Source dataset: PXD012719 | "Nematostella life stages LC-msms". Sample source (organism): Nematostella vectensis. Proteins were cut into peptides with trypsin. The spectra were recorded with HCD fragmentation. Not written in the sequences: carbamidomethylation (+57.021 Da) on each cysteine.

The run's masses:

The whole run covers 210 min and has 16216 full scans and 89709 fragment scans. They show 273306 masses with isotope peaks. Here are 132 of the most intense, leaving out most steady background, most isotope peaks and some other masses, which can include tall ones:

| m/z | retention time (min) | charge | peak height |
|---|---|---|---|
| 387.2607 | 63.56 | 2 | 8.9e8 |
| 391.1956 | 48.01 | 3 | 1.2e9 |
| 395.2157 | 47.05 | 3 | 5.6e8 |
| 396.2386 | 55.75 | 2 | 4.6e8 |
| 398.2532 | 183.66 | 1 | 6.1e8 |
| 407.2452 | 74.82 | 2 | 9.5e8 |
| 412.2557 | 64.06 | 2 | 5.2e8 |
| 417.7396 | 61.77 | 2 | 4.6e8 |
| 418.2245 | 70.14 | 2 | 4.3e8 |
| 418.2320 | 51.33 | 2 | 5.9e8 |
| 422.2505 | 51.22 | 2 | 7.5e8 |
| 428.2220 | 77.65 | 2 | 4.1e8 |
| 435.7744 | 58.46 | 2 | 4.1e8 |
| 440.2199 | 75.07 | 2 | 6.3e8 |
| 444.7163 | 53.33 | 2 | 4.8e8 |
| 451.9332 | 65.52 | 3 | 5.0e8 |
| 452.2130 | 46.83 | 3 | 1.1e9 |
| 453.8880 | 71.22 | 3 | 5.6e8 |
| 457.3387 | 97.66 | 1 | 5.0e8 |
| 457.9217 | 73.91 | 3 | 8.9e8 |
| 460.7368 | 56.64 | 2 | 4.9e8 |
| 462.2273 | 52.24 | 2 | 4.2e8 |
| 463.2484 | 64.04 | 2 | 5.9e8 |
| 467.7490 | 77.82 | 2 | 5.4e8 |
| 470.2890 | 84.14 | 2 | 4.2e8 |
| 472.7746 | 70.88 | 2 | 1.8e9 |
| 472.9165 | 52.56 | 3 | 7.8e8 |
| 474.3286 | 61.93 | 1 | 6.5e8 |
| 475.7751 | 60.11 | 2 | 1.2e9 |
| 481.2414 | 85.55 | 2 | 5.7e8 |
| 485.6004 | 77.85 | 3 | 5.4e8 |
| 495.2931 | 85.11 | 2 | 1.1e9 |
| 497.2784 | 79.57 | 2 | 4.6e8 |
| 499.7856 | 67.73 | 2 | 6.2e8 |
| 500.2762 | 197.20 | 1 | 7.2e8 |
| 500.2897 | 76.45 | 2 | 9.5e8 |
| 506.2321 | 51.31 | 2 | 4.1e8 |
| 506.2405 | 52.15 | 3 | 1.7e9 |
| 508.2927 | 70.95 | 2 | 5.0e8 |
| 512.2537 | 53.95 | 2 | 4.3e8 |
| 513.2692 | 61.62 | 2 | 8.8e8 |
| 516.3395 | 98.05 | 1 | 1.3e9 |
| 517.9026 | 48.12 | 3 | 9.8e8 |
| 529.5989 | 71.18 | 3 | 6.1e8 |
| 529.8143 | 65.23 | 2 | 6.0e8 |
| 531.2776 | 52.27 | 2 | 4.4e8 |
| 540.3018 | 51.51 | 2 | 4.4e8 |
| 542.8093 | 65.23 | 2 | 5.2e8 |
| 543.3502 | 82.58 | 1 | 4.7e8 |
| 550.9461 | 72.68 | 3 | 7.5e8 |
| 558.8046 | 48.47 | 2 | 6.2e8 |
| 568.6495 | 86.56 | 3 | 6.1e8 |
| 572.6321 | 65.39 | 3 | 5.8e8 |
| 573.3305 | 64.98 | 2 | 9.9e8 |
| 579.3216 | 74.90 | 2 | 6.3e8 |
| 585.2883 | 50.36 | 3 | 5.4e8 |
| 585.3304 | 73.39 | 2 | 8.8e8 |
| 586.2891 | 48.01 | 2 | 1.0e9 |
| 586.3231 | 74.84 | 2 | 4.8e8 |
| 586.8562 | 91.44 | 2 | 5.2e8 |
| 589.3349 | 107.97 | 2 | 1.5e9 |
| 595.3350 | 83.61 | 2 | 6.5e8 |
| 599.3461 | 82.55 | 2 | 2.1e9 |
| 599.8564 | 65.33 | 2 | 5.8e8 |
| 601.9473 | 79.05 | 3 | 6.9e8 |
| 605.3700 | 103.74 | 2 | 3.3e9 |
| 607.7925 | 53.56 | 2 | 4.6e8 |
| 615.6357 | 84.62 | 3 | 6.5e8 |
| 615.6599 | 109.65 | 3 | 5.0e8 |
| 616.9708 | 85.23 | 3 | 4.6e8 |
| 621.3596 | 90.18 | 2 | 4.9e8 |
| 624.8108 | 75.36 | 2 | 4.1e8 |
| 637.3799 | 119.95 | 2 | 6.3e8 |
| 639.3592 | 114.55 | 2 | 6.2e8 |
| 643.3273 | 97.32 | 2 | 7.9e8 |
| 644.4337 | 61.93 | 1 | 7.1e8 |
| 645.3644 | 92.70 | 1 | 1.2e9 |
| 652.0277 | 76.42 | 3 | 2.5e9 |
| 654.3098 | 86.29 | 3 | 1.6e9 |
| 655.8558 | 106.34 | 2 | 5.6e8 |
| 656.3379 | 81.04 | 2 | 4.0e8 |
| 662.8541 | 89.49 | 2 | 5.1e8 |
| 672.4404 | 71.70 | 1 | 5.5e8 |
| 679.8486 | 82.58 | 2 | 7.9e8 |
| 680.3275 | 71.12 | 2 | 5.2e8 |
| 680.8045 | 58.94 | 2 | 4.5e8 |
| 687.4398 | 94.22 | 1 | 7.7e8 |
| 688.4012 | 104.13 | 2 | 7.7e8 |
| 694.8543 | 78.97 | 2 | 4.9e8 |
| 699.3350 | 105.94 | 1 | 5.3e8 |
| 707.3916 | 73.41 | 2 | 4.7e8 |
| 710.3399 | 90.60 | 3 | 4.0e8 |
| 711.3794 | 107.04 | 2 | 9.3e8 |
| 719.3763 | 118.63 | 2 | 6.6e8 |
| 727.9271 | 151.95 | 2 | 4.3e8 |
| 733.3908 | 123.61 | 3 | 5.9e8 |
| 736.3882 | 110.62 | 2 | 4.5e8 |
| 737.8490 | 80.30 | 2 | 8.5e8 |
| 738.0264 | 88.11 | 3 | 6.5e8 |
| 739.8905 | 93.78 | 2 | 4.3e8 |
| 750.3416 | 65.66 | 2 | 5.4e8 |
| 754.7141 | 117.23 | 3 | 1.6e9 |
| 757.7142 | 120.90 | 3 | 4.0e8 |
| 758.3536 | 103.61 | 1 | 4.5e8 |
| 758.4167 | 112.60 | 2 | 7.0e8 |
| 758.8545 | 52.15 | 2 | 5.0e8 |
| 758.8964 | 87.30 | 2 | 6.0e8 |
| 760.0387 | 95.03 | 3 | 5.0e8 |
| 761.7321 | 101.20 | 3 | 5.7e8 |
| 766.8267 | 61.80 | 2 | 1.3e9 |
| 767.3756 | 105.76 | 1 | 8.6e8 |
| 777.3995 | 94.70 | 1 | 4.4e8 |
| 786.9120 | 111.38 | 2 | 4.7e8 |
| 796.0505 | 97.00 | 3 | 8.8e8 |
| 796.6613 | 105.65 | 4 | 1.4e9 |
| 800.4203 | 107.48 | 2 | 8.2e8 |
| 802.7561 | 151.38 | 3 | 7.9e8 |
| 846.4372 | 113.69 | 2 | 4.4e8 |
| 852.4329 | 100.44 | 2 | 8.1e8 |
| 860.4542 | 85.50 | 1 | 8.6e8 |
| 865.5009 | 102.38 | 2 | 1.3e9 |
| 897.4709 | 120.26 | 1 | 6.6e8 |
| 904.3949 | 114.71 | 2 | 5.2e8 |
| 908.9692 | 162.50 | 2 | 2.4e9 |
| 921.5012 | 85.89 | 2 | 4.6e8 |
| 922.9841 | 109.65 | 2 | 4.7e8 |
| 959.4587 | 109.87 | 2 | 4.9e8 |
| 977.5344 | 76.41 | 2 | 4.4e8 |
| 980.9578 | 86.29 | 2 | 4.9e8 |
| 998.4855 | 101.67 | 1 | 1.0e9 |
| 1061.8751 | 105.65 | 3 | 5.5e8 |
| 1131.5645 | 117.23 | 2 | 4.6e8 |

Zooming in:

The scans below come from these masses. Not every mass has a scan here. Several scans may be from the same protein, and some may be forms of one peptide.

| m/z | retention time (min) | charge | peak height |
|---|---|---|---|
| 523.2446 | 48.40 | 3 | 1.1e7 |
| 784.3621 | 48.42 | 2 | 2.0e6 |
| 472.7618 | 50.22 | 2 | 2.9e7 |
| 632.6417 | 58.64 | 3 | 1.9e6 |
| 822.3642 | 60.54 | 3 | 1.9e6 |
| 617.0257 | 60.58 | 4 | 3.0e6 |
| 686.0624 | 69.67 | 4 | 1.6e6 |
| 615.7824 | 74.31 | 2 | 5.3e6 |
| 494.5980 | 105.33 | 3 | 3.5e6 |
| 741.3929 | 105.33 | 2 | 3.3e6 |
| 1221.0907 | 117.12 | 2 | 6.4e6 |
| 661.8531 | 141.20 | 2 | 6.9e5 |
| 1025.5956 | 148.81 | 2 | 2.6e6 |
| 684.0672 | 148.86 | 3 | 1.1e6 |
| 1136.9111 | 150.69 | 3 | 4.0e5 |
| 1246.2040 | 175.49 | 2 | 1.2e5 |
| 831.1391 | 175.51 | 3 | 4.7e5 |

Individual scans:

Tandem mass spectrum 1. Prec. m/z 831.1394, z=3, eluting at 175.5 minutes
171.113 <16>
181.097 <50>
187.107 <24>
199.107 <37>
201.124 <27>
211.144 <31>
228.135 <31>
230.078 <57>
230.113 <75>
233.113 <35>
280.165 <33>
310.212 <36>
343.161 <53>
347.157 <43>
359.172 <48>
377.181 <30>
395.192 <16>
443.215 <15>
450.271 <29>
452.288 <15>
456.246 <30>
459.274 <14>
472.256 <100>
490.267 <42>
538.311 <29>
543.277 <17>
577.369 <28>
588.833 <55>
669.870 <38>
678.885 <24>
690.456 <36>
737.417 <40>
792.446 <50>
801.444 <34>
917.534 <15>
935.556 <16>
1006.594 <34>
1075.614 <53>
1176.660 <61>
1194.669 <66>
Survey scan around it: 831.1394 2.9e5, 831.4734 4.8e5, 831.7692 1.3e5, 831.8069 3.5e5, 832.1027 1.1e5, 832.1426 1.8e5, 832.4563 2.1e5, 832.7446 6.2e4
Matched peaks:
mz,ion
211.14,b2
228.14,internal VAG
233.11,y2
310.21,b3
343.16,internal LND
347.16,y3
443.22,y4-17
456.25,internal LLND
577.37,b6
690.46,b7
935.56,b10
1006.59,b11
1075.61,b12-18
1176.66,b13-18
1194.67,b13
Shortlist:
* IPVPGILGTSASTPTVAGIVSLLNDV	0.90
Source protein: Tripeptidyl-peptidase 1 (NEMVEDRAFT_v1g242624, A7S3J9)

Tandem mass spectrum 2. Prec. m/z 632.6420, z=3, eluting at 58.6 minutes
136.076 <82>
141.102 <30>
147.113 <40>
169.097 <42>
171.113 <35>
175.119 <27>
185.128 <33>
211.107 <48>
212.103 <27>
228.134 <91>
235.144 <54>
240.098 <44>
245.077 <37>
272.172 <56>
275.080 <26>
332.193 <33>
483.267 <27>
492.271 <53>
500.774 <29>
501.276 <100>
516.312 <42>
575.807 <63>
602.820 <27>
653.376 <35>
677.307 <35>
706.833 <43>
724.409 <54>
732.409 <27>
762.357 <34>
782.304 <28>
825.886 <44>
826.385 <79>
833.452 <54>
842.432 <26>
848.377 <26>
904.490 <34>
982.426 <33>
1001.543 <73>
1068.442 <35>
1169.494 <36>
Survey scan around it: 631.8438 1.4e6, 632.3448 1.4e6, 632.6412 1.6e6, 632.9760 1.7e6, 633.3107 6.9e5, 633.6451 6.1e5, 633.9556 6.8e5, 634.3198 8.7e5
Matched peaks:
mz,ion
147.11,y1
211.11,b2-17
228.13,b2
332.19,y3
516.31,y5
653.38,y6
706.83,y13^2
724.41,y7
762.36,y14-17^2
825.89,y15-18^2
826.39,y15-17^2
Shortlist:
* VQQQDSDEEIAHAINAK	0.90
Source protein: Vacuolar protein sorting-associated protein 16 homolog (NEMVEDRAFT_v1g228040, A7RHU4)

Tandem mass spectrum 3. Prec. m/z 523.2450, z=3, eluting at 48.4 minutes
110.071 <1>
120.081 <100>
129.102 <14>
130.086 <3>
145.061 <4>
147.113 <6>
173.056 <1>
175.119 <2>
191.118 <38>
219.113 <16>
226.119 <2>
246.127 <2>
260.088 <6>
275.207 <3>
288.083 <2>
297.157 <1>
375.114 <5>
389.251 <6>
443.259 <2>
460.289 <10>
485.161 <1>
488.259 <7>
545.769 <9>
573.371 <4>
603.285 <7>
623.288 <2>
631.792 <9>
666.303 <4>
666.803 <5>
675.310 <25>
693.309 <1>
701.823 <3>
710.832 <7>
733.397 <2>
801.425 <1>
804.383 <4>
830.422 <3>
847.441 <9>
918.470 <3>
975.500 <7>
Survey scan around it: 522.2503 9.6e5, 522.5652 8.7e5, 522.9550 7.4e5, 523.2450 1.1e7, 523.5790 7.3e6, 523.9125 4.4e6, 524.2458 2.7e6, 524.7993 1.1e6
Matched peaks:
mz,ion
120.08,imm(F)
129.10,y1-18
130.09,y1-17
145.06,internal SG
147.11,y1
173.06,internal GD
191.12,a2
219.11,b2
260.09,internal SGD
275.21,y2
288.08,internal GDD
375.11,internal SGDD
389.25,y3
443.26,y4-17
460.29,y4
488.26,y9^2
545.77,y10^2
573.37,y5
603.29,y11^2
623.29,y12-17^2
631.79,y12^2
666.30,y13-18^2
666.80,y13-17^2
675.31,y13^2
701.82,y14-18^2
710.83,y14^2
733.40,y6
830.42,y7-17
847.44,y7
918.47,y8
975.50,y9
Shortlist:
* FASGDDGANCIANKK	0.99
Source protein: Tripeptidyl-peptidase 1 (NEMVEDRAFT_v1g242624, A7S3J9)

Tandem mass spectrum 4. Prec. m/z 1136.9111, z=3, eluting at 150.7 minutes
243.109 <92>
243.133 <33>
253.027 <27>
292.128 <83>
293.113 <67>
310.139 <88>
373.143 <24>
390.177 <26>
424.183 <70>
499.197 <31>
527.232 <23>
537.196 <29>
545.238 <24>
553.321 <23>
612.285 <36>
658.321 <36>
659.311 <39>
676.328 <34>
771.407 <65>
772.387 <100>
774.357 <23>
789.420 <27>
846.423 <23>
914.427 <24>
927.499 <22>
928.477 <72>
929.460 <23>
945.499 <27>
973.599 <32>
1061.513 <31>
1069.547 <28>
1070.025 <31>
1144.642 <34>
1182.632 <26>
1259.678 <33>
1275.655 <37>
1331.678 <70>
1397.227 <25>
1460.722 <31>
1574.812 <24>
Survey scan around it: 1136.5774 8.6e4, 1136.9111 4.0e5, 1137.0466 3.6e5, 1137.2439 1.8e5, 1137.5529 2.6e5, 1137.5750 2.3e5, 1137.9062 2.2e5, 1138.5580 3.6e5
Matched peaks:
mz,ion
553.32,y5
973.60,y9
1069.55,y20^2
1144.64,y11
1182.63,y22^2
1259.68,y12
1275.66,y23^2
1460.72,y26^2
Shortlist:
* MLENEIQWLLNFESSSNLDNGPPLLAGHLR picked at isotope +1	0.85
Source protein: Ubiquitinyl hydrolase 1 (NEMVEDRAFT_v1g163339, A7RVY4)

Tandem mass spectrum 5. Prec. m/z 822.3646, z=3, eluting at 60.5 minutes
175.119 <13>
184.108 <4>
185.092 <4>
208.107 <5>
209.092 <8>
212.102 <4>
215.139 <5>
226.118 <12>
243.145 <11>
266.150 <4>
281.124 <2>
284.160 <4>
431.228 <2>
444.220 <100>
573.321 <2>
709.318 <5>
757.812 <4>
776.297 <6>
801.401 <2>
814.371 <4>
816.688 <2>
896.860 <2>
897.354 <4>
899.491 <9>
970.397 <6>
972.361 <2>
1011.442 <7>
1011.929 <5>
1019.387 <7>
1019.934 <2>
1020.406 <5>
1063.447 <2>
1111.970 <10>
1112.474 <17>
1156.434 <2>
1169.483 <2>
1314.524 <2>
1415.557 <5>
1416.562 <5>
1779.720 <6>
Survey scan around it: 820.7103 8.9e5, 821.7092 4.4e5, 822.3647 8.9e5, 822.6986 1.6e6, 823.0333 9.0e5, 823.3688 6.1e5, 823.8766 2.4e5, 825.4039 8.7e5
Matched peaks:
mz,ion
175.12,y1
184.11,internal NP-28
185.09,internal PS
212.10,internal NP
226.12,b2-17
243.15,b2
266.15,internal PSV-18
284.16,internal PSV
431.23,internal PSVF
444.22,y4
709.32,internal PSVFYD
757.81,y14^2
776.30,y7
816.69,prec-17^3
896.86,y16^2
897.35,y16^2 iso1
970.40,y17^2
1011.44,b18^2
1019.39,y9
1019.93,y18^2
1063.45,y19^2
1111.97,y20^2
1112.47,y20^2 iso1
1156.43,y10
1314.52,y12
1415.56,y13
1416.56,y13 iso1
Shortlist:
* KNPSVFYDVTTGHNEGCDPGDR	0.99
Source protein: Tripeptidyl-peptidase 1 (NEMVEDRAFT_v1g242624, A7S3J9)

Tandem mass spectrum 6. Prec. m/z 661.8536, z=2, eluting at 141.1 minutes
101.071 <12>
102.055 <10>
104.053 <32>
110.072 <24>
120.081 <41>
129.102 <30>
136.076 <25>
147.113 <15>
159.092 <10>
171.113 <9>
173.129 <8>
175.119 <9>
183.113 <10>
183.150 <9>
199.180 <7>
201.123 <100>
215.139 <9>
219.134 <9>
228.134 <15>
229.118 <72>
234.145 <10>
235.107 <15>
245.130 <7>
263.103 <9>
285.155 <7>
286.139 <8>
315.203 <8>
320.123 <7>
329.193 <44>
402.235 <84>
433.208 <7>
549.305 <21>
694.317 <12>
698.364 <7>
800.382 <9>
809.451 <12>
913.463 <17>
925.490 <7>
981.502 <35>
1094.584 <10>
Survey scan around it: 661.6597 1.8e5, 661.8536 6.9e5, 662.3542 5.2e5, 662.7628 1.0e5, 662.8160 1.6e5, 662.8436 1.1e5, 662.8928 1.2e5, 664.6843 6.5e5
Matched peaks:
mz,ion
120.08,imm(F)
129.10,y1-18
147.11,y1
171.11,internal LG
201.12,a2
229.12,b2
234.15,y2
235.11,internal DF-28
245.13,internal FP
263.10,internal DF
286.14,internal LGD
320.12,internal GDF
402.24,y4
433.21,internal LGDF
549.31,y5
809.45,y7
981.50,y9
1094.58,y10
Shortlist:
* DLLGDFLFPASK	0.99
Source protein: Ubiquitinyl hydrolase 1 (NEMVEDRAFT_v1g163339, A7RVY4)

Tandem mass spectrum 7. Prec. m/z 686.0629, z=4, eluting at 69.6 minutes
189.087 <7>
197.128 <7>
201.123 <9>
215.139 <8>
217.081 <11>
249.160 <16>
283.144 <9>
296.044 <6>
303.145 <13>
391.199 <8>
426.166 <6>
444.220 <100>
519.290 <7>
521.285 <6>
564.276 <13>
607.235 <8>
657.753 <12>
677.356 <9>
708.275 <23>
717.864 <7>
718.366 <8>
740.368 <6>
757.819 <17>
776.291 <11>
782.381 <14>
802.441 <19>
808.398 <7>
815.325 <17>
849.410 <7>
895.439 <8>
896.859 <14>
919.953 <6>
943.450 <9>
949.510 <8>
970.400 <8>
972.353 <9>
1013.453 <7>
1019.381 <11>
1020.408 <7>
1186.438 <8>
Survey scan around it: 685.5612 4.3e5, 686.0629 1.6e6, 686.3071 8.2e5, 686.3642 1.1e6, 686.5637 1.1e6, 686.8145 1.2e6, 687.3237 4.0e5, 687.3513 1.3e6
Relative to scan 5, this peptide measures about 276.15 Da heavier. Recurring here: that scan's y4, y7, y9, y14^2, y16^2 and y17^2. Shifted by that mass: that scan's b2 to 519.29 (b4 here).
Matched peaks:
mz,ion
201.12,internal VT
249.16,a2
426.17,internal FYD
444.22,y4
519.29,b4
607.24,y11^2
657.75,y12^2
708.28,y13^2
757.82,y14^2
776.29,y7
802.44,b7
815.33,y15^2
896.86,y16^2
949.51,b8
970.40,y17^2
1019.38,y9
Shortlist:
* IYKNPSVFYDVTTGHNEGCDPGDR	0.90
Source protein: Tripeptidyl-peptidase 1 (NEMVEDRAFT_v1g242624, A7S3J9)

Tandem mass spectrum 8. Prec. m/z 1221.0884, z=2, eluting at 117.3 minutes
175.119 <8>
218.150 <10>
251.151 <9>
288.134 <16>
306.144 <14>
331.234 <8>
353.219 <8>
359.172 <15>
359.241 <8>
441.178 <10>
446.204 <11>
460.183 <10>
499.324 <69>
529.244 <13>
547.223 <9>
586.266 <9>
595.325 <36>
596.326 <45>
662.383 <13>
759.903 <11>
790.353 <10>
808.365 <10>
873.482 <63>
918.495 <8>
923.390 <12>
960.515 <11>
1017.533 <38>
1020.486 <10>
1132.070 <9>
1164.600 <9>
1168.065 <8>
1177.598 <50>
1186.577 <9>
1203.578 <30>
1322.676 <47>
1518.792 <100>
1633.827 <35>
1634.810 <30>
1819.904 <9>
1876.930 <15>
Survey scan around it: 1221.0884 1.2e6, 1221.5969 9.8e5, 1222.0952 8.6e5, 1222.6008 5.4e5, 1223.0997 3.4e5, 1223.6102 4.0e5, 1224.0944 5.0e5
Matched peaks:
mz,ion
218.15,y2
288.13,b3-18
306.14,b3
331.23,y3
353.22,internal PALA
359.17,b4-18
446.20,b5-18
460.18,internal TGWD
499.32,y5
662.38,y6
759.90,y15^2
790.35,b8-18
808.37,b8
873.48,y8
923.39,b9
960.52,y9
1017.53,y10
1164.60,y11
1322.68,y13
1518.79,y15
1633.83,y16
1819.90,y17
1876.93,y18
Shortlist:
* GFTASTGWDPVTGFGSPNYPALAK	0.99
Source protein: Tripeptidyl-peptidase 1 (NEMVEDRAFT_v1g242624, A7S3J9)

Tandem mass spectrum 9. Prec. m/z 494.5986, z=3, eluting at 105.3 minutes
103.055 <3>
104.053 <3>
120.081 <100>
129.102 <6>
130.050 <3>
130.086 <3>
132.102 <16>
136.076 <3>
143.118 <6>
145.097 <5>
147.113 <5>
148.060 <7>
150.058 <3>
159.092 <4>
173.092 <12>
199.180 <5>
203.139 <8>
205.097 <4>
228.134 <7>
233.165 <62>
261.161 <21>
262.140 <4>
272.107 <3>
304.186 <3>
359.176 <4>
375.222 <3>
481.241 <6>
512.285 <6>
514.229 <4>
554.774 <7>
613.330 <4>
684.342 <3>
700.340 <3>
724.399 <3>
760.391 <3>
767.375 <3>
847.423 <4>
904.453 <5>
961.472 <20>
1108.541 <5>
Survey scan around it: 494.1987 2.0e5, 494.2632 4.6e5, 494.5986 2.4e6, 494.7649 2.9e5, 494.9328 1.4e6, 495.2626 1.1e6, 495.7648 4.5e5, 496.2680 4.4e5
Matched peaks:
mz,ion
120.08,imm(F)
129.10,y1-18
130.09,y1-17
147.11,y1
205.10,internal FG
233.17,a2
261.16,b2
262.14,y2
375.22,y3
481.24,y9^2
512.29,y4
554.77,y10^2
613.33,y5
760.39,y6
847.42,y7
904.45,y8
961.47,y9
1108.54,y10
Shortlist:
* FLLFGGSFTHLDK	0.99
Source protein: Tripeptidyl-peptidase 1 (NEMVEDRAFT_v1g242624, A7S3J9)

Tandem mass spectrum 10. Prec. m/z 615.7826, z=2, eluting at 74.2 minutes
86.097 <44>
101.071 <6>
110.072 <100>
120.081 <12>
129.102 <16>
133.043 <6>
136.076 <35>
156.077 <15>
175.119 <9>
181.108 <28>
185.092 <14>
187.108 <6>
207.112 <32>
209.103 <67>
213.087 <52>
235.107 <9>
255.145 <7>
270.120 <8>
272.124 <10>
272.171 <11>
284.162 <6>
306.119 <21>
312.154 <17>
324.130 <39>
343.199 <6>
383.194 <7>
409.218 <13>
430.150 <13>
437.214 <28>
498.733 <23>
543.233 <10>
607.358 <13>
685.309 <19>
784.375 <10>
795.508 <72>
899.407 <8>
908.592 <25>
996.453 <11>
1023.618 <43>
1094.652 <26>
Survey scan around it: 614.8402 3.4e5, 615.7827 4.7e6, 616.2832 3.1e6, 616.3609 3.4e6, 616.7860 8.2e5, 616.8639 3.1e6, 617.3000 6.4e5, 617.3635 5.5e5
Matched peaks:
mz,ion
86.10,imm(L/I)
110.07,imm(H)
133.04,imm(C(cam))
136.08,imm(Y)
156.08,y1
207.11,a2
235.11,b2
270.12,y2
312.15,internal PDV
383.19,internal PDVA
430.15,y3
498.73,y9^2
543.23,y4
685.31,y6
784.38,y7
899.41,y8
996.45,y9
Shortlist:
* AYPDVAALCNH	0.99
Source protein: Tripeptidyl-peptidase 1 (NEMVEDRAFT_v1g242624, A7S3J9)

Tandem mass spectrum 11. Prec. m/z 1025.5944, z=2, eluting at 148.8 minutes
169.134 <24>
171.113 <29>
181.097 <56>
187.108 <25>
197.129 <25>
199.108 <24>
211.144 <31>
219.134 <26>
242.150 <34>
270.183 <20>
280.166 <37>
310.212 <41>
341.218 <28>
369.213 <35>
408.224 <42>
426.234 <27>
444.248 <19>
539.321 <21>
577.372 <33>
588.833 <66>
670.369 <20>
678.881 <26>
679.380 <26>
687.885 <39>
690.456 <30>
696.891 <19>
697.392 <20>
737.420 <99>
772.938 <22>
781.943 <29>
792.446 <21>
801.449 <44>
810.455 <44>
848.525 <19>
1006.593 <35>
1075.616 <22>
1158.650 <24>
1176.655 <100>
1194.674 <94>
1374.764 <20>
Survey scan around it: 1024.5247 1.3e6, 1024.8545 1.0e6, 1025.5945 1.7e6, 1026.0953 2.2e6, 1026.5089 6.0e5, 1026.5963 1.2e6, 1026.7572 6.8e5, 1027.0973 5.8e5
Compared with scan 1, this peptide measures about 441.22 Da lighter. Recurring here: that scan's b2, b3, b6, b7, b11 and b13.
Matched peaks:
mz,ion
211.14,b2
219.13,y2
242.15,internal AGI
270.18,internal GIV
310.21,b3
341.22,internal GILG
369.21,internal PTVA
426.23,internal PTVAG
539.32,internal PGILGT
577.37,b6
690.46,b7
848.53,b9
1006.59,b11
1075.62,b12-18
1176.66,b13-18
1194.67,b13
1374.76,b15-18
Shortlist:
* IPVPGILGTSASTPTVAGIVSL	0.85
Source protein: Tripeptidyl-peptidase 1 (NEMVEDRAFT_v1g242624, A7S3J9)

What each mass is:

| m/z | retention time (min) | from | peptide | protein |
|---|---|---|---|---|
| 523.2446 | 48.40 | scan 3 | FASGDDGANCIANKK | Tripeptidyl-peptidase 1 (A7S3J9) |
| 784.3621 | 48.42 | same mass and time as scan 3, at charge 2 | FASGDDGANCIANKK | Tripeptidyl-peptidase 1 (A7S3J9) |
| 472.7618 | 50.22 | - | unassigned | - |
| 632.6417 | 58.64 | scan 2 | VQQQDSDEEIAHAINAK | Vacuolar protein sorting-associated protein 16 homolog (A7RHU4) |
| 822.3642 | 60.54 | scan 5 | KNPSVFYDVTTGHNEGCDPGDR | Tripeptidyl-peptidase 1 (A7S3J9) |
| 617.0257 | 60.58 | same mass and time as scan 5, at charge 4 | KNPSVFYDVTTGHNEGCDPGDR | Tripeptidyl-peptidase 1 (A7S3J9) |
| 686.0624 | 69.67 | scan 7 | IYKNPSVFYDVTTGHNEGCDPGDR | Tripeptidyl-peptidase 1 (A7S3J9) |
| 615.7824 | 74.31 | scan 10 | AYPDVAALCNH | Tripeptidyl-peptidase 1 (A7S3J9) |
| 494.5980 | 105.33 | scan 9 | FLLFGGSFTHLDK | Tripeptidyl-peptidase 1 (A7S3J9) |
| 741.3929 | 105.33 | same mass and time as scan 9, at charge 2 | FLLFGGSFTHLDK | Tripeptidyl-peptidase 1 (A7S3J9) |
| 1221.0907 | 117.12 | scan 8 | GFTASTGWDPVTGFGSPNYPALAK | Tripeptidyl-peptidase 1 (A7S3J9) |
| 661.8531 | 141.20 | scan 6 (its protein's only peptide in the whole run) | DLLGDFLFPASK | Ubiquitinyl hydrolase 1 (A7RVY4) (rests on one peptide) |
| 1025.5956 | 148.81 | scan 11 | IPVPGILGTSASTPTVAGIVSL | Tripeptidyl-peptidase 1 (A7S3J9) |
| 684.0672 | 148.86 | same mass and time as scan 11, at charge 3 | IPVPGILGTSASTPTVAGIVSL | Tripeptidyl-peptidase 1 (A7S3J9) |
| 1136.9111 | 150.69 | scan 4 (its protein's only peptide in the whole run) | MLENEIQWLLNFESSSNLDNGPPLLAGHLR picked at isotope +1 | Ubiquitinyl hydrolase 1 (A7RVY4) (rests on one peptide) |
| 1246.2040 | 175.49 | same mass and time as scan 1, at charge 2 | IPVPGILGTSASTPTVAGIVSLLNDV | Tripeptidyl-peptidase 1 (A7S3J9) |
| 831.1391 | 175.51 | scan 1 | IPVPGILGTSASTPTVAGIVSLLNDV | Tripeptidyl-peptidase 1 (A7S3J9) |

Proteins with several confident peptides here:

- Scans 1, 3, 5, 7, 8, 9, 10 and 11: 8 peptides of Tripeptidyl-peptidase 1 (NEMVEDRAFT_v1g242624, A7S3J9). These scans cover residues 266-278, 377-391, 466-476, 484-509 and 525-572 of its 576 residues.
- Scans 4 and 6: 2 peptides of Ubiquitinyl hydrolase 1 (NEMVEDRAFT_v1g163339, A7RVY4). These scans cover residues 1411-1440 and 1463-1474 of its 2450 residues.